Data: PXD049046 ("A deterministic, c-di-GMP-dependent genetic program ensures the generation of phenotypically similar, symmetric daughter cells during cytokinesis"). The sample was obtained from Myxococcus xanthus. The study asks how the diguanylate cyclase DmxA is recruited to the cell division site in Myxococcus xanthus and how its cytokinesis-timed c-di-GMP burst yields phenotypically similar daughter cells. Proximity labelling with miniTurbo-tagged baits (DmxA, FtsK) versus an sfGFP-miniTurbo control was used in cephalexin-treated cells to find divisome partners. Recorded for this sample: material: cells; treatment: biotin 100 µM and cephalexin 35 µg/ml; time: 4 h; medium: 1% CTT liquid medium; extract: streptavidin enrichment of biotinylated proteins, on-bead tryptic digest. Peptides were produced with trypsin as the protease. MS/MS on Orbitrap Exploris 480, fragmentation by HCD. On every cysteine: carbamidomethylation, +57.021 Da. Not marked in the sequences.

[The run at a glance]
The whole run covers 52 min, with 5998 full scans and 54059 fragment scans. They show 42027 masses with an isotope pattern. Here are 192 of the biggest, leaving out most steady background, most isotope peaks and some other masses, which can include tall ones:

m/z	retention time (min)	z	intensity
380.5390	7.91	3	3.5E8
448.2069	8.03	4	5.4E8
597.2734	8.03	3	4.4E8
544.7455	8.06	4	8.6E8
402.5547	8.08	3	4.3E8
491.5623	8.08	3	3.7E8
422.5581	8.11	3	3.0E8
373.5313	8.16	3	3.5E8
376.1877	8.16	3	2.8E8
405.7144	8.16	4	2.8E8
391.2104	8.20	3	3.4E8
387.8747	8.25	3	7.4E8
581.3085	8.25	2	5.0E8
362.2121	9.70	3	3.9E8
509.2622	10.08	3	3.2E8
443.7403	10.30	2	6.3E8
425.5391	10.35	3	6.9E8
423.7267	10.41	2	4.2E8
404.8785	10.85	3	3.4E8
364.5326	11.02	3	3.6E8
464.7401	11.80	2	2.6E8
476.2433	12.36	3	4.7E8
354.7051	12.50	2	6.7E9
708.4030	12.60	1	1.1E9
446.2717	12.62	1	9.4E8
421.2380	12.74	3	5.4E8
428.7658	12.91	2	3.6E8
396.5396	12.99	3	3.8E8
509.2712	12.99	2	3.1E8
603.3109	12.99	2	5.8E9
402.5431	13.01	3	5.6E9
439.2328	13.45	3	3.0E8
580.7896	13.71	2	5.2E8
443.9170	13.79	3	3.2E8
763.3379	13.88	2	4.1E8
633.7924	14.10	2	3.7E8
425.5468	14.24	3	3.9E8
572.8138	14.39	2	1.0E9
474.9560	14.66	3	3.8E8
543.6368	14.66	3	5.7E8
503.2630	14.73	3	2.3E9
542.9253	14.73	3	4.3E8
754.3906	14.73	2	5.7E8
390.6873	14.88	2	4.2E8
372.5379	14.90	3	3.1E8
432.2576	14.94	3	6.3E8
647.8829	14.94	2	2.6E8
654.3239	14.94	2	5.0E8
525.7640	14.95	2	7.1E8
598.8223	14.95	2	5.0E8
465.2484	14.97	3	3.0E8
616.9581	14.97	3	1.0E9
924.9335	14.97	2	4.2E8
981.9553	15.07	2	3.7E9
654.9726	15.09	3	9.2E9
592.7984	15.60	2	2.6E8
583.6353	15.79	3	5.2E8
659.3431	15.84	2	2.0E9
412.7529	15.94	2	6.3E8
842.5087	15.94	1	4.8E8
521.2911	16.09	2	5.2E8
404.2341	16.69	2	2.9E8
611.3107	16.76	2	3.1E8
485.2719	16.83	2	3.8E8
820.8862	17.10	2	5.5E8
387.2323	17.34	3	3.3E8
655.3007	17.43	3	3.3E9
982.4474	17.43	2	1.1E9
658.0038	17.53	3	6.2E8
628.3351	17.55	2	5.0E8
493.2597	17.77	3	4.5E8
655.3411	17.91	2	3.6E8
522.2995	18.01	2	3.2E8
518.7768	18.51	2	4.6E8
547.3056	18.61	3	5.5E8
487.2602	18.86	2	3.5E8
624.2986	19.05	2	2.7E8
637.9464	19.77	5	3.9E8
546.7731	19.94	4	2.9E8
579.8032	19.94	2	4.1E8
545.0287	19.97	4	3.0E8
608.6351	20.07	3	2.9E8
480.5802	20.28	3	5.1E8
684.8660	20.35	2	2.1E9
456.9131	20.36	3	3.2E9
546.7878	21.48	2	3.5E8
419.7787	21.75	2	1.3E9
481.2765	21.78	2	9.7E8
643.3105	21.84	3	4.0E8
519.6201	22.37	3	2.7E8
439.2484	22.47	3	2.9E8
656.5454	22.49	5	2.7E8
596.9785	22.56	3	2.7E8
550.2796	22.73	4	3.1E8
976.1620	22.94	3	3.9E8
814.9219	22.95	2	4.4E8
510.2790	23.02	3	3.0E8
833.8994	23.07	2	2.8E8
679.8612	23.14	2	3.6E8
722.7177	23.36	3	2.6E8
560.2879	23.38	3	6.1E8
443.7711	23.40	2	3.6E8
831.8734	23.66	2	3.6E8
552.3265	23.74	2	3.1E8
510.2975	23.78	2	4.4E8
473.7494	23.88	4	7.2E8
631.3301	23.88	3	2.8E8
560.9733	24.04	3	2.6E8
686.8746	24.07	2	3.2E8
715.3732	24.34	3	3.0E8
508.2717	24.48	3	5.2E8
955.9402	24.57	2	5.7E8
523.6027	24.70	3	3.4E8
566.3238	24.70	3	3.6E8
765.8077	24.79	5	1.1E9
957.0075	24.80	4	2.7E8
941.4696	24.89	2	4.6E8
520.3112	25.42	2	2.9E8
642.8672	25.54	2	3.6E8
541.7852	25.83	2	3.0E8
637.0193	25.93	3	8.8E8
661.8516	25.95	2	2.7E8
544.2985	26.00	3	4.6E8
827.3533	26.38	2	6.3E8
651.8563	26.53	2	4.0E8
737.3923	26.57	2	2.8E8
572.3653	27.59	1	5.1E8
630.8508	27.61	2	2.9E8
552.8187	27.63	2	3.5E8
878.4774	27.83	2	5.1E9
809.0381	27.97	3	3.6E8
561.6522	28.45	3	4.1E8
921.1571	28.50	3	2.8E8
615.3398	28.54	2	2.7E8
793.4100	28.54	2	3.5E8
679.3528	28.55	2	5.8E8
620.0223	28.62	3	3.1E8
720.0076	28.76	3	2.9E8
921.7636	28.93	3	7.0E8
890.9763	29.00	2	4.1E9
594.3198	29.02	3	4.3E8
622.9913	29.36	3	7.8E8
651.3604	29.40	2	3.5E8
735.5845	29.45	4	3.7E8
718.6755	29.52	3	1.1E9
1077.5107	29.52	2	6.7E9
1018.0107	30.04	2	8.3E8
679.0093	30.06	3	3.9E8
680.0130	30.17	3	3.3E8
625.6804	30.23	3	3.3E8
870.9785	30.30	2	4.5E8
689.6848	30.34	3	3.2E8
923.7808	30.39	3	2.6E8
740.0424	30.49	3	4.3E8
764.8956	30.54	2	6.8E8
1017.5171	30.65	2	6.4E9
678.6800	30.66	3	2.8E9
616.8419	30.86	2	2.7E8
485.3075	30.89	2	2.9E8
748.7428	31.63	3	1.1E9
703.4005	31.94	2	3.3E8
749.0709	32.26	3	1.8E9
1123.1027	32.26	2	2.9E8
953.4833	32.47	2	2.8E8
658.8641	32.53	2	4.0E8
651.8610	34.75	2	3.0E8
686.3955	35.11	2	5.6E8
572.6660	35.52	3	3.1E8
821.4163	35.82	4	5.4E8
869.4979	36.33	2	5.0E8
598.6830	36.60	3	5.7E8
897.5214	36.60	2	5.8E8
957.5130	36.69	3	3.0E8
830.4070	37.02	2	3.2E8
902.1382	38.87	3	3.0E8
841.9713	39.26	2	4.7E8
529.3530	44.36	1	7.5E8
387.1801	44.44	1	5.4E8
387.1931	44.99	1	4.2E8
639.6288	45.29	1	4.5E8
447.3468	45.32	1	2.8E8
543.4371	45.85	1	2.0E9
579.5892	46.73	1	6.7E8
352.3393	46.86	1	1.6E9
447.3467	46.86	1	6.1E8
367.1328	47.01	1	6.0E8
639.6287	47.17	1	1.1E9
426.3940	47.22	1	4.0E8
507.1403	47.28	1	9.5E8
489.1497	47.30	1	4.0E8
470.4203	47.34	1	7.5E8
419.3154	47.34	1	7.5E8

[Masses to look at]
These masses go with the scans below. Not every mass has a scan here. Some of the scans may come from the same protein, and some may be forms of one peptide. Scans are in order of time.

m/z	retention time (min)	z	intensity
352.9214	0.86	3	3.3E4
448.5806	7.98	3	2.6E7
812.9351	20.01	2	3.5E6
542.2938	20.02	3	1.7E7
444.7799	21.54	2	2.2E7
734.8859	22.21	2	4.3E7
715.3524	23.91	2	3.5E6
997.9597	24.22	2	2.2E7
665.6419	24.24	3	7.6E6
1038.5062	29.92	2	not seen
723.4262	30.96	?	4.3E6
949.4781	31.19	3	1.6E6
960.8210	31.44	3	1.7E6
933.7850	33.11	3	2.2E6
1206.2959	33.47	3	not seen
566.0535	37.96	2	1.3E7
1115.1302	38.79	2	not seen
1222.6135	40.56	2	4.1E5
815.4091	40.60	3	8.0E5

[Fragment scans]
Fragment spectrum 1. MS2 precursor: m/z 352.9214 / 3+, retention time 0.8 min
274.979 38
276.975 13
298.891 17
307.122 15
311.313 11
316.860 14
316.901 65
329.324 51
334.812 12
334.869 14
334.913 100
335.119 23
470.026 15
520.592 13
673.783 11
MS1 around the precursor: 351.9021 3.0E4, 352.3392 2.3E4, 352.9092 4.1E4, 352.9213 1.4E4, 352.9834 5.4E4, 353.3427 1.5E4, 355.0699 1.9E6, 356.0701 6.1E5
Labelled peaks: none
Ranking: no confident match

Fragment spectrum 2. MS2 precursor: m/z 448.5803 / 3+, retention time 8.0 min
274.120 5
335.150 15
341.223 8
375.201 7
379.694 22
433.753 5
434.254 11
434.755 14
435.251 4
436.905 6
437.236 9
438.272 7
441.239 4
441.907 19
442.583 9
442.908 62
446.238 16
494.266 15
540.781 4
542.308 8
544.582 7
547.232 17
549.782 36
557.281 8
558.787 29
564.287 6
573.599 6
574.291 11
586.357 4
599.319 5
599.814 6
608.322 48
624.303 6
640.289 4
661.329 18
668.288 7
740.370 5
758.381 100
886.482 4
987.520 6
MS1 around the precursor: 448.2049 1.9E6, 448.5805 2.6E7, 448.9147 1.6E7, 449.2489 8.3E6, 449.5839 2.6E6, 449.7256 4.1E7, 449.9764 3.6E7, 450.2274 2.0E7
Labelled peaks: 375.20 is y3 +EAR | 446.24 is y4 +A | 574.29 is y5 +Q | 661.33 is y6 +S | 758.38 is y7 +P | 379.69 is y7++ | 886.48 is y8 +K | 987.52 is y9 +T | 494.27 is y9++ | 558.79 is y10++ +E | 608.32 is y11++ +V | 586.36 is b5 | 740.37 is y7-H2O | 549.78 is y10-H2O++ | 599.32 is y11-H2O++ | 599.81 is y11-NH3++ | 441.24 is b4-NH3 | 442.58 is parent-H2O+++ | 442.91 is parent-NH3+++
Ranking:
  KVETKPSQAEAR - 0.99

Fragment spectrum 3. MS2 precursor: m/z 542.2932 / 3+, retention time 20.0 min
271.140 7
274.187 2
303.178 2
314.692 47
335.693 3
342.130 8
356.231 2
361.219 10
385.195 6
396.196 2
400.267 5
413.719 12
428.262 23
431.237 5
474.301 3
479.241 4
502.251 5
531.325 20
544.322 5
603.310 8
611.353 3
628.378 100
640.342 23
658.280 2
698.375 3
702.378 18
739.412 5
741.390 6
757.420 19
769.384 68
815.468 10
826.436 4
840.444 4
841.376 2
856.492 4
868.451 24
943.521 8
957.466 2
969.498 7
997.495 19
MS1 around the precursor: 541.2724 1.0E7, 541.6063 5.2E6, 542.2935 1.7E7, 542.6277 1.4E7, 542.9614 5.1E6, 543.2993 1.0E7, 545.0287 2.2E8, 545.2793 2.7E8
Labelled peaks: 274.19 is y2 +VR | 361.22 is y3 +S | 474.30 is y4 +L | 531.33 is y5 +G | 628.38 is y6 +P | 314.69 is y6++ | 757.42 is y7 +E | 856.49 is y8 +V | 428.26 is b4 | 640.34 is b6 +PD | 769.38 is b7 +E | 385.20 is b7++ | 868.45 is b8 +V | 997.50 is b9 +E | 611.35 is y6-NH3 | 739.41 is y7-H2O | 400.27 is a4 | 741.39 is a7 | 969.50 is a9 | 342.13 is internal-PDE
Ranking:
  RTGLPDEVEPGLSVR - 0.99

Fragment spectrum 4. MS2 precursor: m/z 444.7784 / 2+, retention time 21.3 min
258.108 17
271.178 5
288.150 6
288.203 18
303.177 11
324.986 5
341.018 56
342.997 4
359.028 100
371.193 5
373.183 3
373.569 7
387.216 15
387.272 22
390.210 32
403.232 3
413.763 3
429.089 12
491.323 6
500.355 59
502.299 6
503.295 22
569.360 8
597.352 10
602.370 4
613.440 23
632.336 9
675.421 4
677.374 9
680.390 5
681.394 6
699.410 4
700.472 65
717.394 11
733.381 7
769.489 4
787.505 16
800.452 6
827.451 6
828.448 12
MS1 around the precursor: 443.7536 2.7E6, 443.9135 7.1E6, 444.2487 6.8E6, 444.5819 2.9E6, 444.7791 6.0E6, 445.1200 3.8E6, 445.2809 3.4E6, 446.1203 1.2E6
Labelled peaks: 288.20 is y2 +LR | 387.27 is y3 +V | 500.36 is y4 +L | 613.44 is y5 +I | 700.47 is y6 +S | 787.51 is y7 +S | 271.18 is y2-NH3 | 769.49 is y7-H2O | 258.11 is b3-H2O | 371.19 is b4-H2O
Ranking:
  TSSILVLR - 0.99
Probably mixed in: MRVPITELSGAR, 3+, precursor 443.91. Ions: 288.15 is b2 | 303.18 is y3 | 387.22 is b3 | 390.21 is y4 | 503.30 is y5 | 597.35 is b5 | 632.34 is y6 | 733.38 is y7

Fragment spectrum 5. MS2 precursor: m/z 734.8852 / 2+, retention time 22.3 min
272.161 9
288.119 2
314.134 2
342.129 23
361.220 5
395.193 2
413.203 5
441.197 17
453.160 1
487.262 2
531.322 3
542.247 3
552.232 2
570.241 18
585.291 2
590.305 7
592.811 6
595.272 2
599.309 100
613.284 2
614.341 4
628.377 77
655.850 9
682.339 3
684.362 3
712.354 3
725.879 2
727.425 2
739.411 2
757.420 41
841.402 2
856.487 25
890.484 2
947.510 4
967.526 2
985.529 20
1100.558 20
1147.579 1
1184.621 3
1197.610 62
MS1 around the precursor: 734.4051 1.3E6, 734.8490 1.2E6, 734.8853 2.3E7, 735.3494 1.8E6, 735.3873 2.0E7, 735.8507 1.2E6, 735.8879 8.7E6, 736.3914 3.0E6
Compared with scan 3, this peptide measures about 156.10 Da lighter. The peaks in common include that scan's y3, y5, y6, y7 and y8. Shifted by that mass: that scan's b4 to 272.16 (b3 here), b7 to 613.28 (b6 here), b8 to 712.35 (b7 here).
Labelled peaks: 361.22 is y3 +SVR | 531.32 is y5 +GL | 628.38 is y6 +P | 757.42 is y7 +E | 856.49 is y8 +V | 985.53 is y9 +E | 1100.56 is y10 +D | 1197.61 is y11 +P | 599.31 is y11++ | 655.85 is y12++ +L | 684.36 is y13++ +G | 272.16 is b3 +TGL | 613.28 is b6 +PDE | 712.35 is b7 +V | 739.41 is y7-H2O | 967.53 is y9-H2O | 590.31 is y11-H2O++ | 595.27 is b6-H2O | 585.29 is a6 | 725.88 is parent-H2O++ | 342.13 is internal-PDE | 441.20 is internal-PDEV | 570.24 is internal-PDEVE
Ranking:
  TGLPDEVEPGLSVR - 0.99

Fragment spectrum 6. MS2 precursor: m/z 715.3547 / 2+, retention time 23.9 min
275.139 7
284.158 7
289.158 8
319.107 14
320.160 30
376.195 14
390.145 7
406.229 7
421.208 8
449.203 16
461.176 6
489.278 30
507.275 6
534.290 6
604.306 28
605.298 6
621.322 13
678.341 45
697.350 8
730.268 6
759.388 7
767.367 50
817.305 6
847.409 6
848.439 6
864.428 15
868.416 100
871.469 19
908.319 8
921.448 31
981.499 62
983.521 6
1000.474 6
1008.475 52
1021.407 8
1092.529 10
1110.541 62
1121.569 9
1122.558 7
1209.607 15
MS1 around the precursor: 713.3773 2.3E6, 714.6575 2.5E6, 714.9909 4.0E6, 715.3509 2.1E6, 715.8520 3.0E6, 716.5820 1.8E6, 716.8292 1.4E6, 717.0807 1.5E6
Labelled peaks: 376.20 is y3 +SNR | 489.28 is y4 +L | 604.31 is y5 +D | 767.37 is y6 +Y | 868.42 is y7 +T | 981.50 is y8 +L | 1110.54 is y9 +E | 1209.61 is y10 +V | 320.16 is b3 +GYV | 449.20 is b4 +E | 1092.53 is y9-H2O | 421.21 is a4
Ranking:
  GYVELTYDLSNR - 0.99

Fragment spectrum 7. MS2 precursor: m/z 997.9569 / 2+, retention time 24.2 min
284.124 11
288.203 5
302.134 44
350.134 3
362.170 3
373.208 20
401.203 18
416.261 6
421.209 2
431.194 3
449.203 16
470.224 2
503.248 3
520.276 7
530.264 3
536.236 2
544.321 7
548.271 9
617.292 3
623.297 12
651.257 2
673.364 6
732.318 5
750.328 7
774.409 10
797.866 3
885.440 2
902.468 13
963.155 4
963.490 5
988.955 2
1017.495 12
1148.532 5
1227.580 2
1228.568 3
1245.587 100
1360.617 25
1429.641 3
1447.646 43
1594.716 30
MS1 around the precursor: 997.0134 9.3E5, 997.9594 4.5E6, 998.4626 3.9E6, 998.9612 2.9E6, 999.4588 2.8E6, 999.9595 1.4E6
Labelled peaks: 288.20 is y2 +LR | 416.26 is y3 +Q | 544.32 is y4 +Q | 673.36 is y5 +E | 774.41 is y6 +T | 902.47 is y7 +Q | 1017.50 is y8 +D | 1148.53 is y9 +M | 1245.59 is y10 +P | 623.30 is y10++ | 1360.62 is y11 +D | 1447.65 is y12 +S | 1594.72 is y13 +F | 797.87 is y13++ | 302.13 is b3 +VSD | 401.20 is b4 +V | 548.27 is b5 +F | 750.33 is b7 +SD | 885.44 is y7-NH3 | 1227.58 is y10-H2O | 1228.57 is y10-NH3 | 1429.64 is y12-H2O | 284.12 is b3-H2O | 530.26 is b5-H2O | 617.29 is b6-H2O | 732.32 is b7-H2O | 373.21 is a4 | 520.28 is a5 | 988.96 is parent-H2O++ | 350.13 is internal-FSD | 362.17 is internal-DVF | 449.20 is internal-SDVF
Ranking:
  VSDVFSDPMDQTEQQLR - 0.99

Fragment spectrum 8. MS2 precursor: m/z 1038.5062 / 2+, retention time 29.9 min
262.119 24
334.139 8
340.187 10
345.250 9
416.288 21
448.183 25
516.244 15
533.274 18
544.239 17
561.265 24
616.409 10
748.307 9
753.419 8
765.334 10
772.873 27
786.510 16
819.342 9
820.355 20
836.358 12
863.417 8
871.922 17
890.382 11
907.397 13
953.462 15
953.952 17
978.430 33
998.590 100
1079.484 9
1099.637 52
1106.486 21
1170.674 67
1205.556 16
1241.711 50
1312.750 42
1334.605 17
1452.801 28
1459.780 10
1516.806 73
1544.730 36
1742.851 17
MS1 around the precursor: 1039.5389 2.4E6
Labelled peaks: 820.36 is y6 | 978.43 is y8 +GT | 1106.49 is y9 +Q | 1205.56 is y10 +V | 1334.61 is y11 +E | 1544.73 is y13 +PI | 772.87 is y13++ | 1742.85 is y15 +PT | 871.92 is y15++ | 953.46 is y16++ +Y | 863.42 is y15-NH3++ | 340.19 is internal-PIE
Ranking:
  GIYPTPIEVQGTPCMAWR - 0.90
Probably mixed in: GEFNIGM[+15.9949]AAATPDGLTVAVVK, 2+, precursor 1039.03. Ions: 334.14 is b3 | 345.25 is y3 | 416.29 is y4 | 448.18 is b4 | 561.27 is b5 | 786.51 is y8 | 836.36 is b8 | 907.40 is b9 | 998.59 is y10 | 1079.48 is b11 | 1099.64 is y11 | 1170.67 is y12 | 1241.71 is y13 | 1312.75 is y14 | 1459.78 is y15 | 1516.81 is y16

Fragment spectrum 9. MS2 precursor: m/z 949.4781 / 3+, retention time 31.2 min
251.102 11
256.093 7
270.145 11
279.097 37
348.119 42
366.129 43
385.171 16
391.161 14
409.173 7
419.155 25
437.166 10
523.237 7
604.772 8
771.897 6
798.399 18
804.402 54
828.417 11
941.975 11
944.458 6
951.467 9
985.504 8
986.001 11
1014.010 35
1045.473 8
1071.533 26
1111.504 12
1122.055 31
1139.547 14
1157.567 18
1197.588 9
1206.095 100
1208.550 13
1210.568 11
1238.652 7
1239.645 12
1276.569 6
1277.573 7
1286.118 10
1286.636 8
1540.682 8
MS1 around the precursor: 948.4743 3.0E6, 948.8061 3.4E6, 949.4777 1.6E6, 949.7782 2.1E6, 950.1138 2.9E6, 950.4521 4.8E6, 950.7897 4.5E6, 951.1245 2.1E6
Labelled peaks: none
Ranking: unidentified

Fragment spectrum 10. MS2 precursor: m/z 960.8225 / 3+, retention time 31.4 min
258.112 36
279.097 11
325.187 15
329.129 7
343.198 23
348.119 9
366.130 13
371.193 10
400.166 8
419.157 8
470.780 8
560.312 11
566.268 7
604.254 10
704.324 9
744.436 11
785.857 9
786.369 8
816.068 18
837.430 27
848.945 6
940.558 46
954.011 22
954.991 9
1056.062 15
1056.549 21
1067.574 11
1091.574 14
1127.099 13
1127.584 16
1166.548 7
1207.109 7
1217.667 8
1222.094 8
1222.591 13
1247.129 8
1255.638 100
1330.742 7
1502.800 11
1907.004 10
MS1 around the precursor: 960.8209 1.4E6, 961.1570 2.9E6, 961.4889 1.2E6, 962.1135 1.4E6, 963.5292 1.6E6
Labelled peaks: 560.31 is y5 | 744.44 is y7 +AL | 940.56 is y9 +PV | 470.78 is y9++ | 1217.67 is y11 +NY | 1330.74 is y12 +I | 1502.80 is y14 +GD | 848.95 is y16++ +GH | 1907.00 is y18 +PI | 954.01 is y18++ | 1056.06 is y20++ +GF | 1091.57 is y21++ +A | 1127.10 is y22++ +A | 1207.11 is y23++ +C | 1255.64 is y24++ +P | 258.11 is b3 +EAG | 371.19 is b4 +L | 1247.13 is y24-NH3++ | 343.20 is a4 | 329.13 is internal-PCA | 400.17 is internal-PCAA | 604.25 is internal-PCAAGF
Ranking:
  EAGLPCAAGFPIGHGDINYPVALGTQVR - 0.99

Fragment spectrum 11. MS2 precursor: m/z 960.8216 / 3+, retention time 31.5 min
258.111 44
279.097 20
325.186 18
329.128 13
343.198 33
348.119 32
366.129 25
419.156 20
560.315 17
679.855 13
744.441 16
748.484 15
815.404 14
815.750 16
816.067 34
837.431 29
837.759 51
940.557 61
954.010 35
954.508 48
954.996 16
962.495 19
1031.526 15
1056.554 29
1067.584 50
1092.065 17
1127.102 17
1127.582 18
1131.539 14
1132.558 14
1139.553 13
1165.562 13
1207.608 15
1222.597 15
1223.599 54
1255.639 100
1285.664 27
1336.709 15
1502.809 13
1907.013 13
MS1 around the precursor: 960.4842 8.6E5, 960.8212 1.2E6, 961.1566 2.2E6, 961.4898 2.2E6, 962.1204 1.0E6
Same precursor as scan 10 and at about the same time. The peaks in common include that scan's y5, y7, y9, y14, y18, y18++, y22++ and y24++.
Labelled peaks: 560.32 is y5 | 744.44 is y7 +AL | 940.56 is y9 +PV | 1502.81 is y14 | 1907.01 is y18 | 954.01 is y18++ | 1127.10 is y22++ | 1255.64 is y24++ +PC | 258.11 is b3 +EAG | 1223.60 is b13-H2O | 329.13 is internal-PCA | 343.20 is internal-ALGT | 954.51 is y18++ isotope
Ranking:
  EAGLPCAAGFPIGHGDINYPVALGTQVR - 0.90

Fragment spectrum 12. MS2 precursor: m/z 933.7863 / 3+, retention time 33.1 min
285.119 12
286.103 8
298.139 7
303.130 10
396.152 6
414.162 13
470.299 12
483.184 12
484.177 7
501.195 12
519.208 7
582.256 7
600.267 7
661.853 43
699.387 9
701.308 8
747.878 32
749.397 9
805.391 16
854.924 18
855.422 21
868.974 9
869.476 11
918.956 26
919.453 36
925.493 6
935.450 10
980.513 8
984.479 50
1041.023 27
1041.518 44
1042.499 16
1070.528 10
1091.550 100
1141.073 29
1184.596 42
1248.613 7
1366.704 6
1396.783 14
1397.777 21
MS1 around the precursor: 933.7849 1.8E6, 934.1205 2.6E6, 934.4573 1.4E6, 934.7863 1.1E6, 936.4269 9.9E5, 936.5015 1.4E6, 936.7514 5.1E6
Labelled peaks: 980.51 is y8 | 661.85 is y10++ +WR | 747.88 is y12++ +GD | 805.39 is y13++ +D | 854.92 is y14++ +V | 918.96 is y15++ +Q | 984.48 is y16++ +M | 1041.02 is y17++ +L | 1091.55 is y18++ +T | 1141.07 is y19++ +V | 1184.60 is y20++ +S | 1248.61 is y21++ +Q | 519.21 is b5 | 286.10 is b3-H2O | 414.16 is b4-H2O | 501.20 is b5-H2O | 600.27 is b6-H2O | 701.31 is b7-H2O | 285.12 is internal-SSQ-H2O | 303.13 is internal-SSQ | 855.42 is y14++ isotope | 919.45 is y15++ isotope | 1041.52 is y17++ isotope
Ranking:
  ESSQSVTLMQVDGDWRPYIFSTPR - 0.99

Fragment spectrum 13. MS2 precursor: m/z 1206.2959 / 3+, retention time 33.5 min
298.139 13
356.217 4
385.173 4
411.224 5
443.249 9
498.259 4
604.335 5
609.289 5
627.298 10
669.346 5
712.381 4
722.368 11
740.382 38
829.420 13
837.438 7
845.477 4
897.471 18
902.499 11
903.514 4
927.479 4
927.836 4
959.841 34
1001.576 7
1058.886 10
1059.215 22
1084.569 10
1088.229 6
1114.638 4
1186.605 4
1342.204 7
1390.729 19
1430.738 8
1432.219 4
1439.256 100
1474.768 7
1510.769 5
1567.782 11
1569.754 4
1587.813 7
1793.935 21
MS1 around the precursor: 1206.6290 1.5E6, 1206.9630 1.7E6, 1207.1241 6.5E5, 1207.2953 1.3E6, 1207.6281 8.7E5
Labelled peaks: 845.48 is y8 | 902.50 is y9 +G | 1001.58 is y10 +V | 1793.94 is y18 | 897.47 is y18++ | 1186.61 is y24++ | 1342.20 is y27++ +PLT | 1390.73 is y28++ +P | 1439.26 is y29++ +P | 1474.77 is y30++ +A | 1587.81 is y32++ +PE | 356.22 is b3 +LLE | 443.25 is b4 +S | 669.35 is b6 +PE | 740.38 is b7 +A | 837.44 is b8 +P | 1430.74 is y29-NH3++ | 722.37 is b7-H2O | 298.14 is internal-PEA | 385.17 is internal-SPEA
Ranking:
  LLESPEAPPPLTGSATYVPGMAEGHLVGGNLSVLSR - 0.90

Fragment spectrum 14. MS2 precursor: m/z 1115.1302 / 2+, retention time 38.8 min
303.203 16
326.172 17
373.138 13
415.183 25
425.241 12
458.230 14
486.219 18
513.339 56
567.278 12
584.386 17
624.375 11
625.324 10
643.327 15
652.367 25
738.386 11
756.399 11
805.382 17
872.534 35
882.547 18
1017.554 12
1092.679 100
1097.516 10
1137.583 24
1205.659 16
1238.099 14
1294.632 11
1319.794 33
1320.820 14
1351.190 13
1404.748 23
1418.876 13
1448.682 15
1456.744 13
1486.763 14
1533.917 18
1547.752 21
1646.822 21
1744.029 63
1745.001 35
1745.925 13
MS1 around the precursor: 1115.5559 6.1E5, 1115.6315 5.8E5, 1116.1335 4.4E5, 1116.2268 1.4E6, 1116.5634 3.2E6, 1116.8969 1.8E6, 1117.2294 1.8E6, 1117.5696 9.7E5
Labelled peaks: 303.20 is y3 +VGK | 513.34 is y5 +PI | 584.39 is y6 +A | 882.55 is y9 +GQL | 1092.68 is y11 +PI | 1319.79 is y13 +NL | 1418.88 is y14 +V | 1533.92 is y15 +D | 1744.03 is y17 +PI | 872.53 is y17++ | 415.18 is b4 | 486.22 is b5 +A | 1137.58 is b11 | 1404.75 is b14 +PIG | 326.17 is internal-PID | 425.24 is internal-PIDV | 652.37 is internal-PIDVNL
Ranking:
  DIEGAPIDVNLPIGQLAPIVGK - 0.99

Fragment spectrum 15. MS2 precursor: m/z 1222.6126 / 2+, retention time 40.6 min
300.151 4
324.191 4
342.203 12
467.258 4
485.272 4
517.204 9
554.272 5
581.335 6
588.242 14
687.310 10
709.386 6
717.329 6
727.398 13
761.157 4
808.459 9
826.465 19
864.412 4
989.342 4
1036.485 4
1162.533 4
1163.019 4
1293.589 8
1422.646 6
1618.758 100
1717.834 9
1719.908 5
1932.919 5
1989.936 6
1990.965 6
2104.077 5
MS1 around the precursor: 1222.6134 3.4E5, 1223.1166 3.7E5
Labelled peaks: 554.27 is y4 | 717.33 is y5 +Y | 864.41 is y6 +F | 1036.49 is y8 +TA | 1293.59 is y11 +AGE | 1422.65 is y12 +E | 1618.76 is y14 +PV | 1717.83 is y15 +V | 1932.92 is y17 +SQ | 1989.94 is y18 +G | 342.20 is b3 +ELV | 727.40 is b7 | 826.47 is b8 +V | 324.19 is b3-H2O | 581.34 is b6-H2O | 709.39 is b7-H2O | 808.46 is b8-H2O
Ranking:
  ELVLGSQVPVEAGETAFYFMTR - 0.99

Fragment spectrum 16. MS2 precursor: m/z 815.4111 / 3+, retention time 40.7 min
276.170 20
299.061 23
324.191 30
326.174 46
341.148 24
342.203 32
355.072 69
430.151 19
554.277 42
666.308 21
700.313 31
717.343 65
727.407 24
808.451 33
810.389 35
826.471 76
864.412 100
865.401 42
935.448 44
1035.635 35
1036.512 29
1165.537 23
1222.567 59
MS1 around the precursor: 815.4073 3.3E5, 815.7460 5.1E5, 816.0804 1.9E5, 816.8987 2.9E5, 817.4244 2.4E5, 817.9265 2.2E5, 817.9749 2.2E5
The same neutral mass as scan 15, in a different charge state and at about the same time. Recurring here: that scan's b3, b7, b8, y4, y5 and y6.
Labelled peaks: 276.17 is y2 +TR | 554.28 is y4 +FM | 717.34 is y5 +Y | 864.41 is y6 +F | 935.45 is y7 +A | 1036.51 is y8 +T | 1165.54 is y9 +E | 1222.57 is y10 +G | 342.20 is b3 +ELV | 727.41 is b7 | 826.47 is b8 +V | 700.31 is y5-NH3 | 324.19 is b3-H2O | 808.45 is b8-H2O | 326.17 is internal-PVE
Ranking:
  ELVLGSQVPVEAGETAFYFMTR - 0.99

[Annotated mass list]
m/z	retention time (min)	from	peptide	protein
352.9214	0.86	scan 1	unknown	-
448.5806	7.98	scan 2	KVETKPSQAEAR	DUF2058 family protein (A0A7Y4ILI3)
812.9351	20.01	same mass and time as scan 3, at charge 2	RTGLPDEVEPGLSVR	Cyclic nucleotide-binding domain protein (Q1CYZ5)
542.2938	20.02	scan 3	RTGLPDEVEPGLSVR	Cyclic nucleotide-binding domain protein (Q1CYZ5)
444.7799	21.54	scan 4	TSSILVLR	Cyclic nucleotide-binding domain protein (Q1CYZ5)
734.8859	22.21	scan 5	TGLPDEVEPGLSVR	Cyclic nucleotide-binding domain protein (Q1CYZ5)
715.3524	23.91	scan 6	GYVELTYDLSNR	MBL fold metallo-hydrolase (A0A7Y4IJB1)
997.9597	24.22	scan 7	VSDVFSDPMDQTEQQLR	Cyclic nucleotide-binding domain protein (Q1CYZ5)
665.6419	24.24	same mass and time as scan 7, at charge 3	VSDVFSDPMDQTEQQLR	Cyclic nucleotide-binding domain protein (Q1CYZ5)
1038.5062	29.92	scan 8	GIYPTPIEVQGTPCMAWR	Cyclic nucleotide-binding domain protein (Q1CYZ5)
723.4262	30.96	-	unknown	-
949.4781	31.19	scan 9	unknown	-
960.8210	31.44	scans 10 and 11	EAGLPCAAGFPIGHGDINYPVALGTQVR	LD-carboxypeptidase (A0AAE6FXK3)
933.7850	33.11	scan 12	ESSQSVTLMQVDGDWRPYIFSTPR	MBL fold metallo-hydrolase (A0A7Y4IJB1)
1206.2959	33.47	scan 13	LLESPEAPPPLTGSATYVPGMAEGHLVGGNLSVLSR	LD-carboxypeptidase (A0AAE6FXK3)
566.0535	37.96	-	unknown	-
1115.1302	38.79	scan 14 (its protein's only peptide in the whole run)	DIEGAPIDVNLPIGQLAPIVGK	Lipoprotein (Q1D364) (rests on one peptide)
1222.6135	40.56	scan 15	ELVLGSQVPVEAGETAFYFMTR	DUF2058 family protein (A0A7Y4ILI3)
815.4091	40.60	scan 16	ELVLGSQVPVEAGETAFYFMTR	DUF2058 family protein (A0A7Y4ILI3)

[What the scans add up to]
- Scans 2, 15 and 16: 2 peptides of DUF2058 family protein (HNV28_23755, A0A7Y4ILI3). These scans cover residues 21-32 and 141-162 of its 284 residues.
- Scans 3, 4, 5, 7 and 8: 5 peptides of Cyclic nucleotide-binding domain protein (MXAN_6249, Q1CYZ5). These scans cover residues 268-284, 359-376, 393-400 and 413-427 of its 465 residues.
- Scans 6 and 12: 2 peptides of MBL fold metallo-hydrolase (HNV28_16430, A0A7Y4IJB1). These scans cover residues 129-140 and 158-181 of its 529 residues.
- Scans 10, 11 and 13: 2 peptides of LD-carboxypeptidase (BHS09_09080, A0AAE6FXK3). These scans cover residues 151-186 and 259-286 of its 303 residues.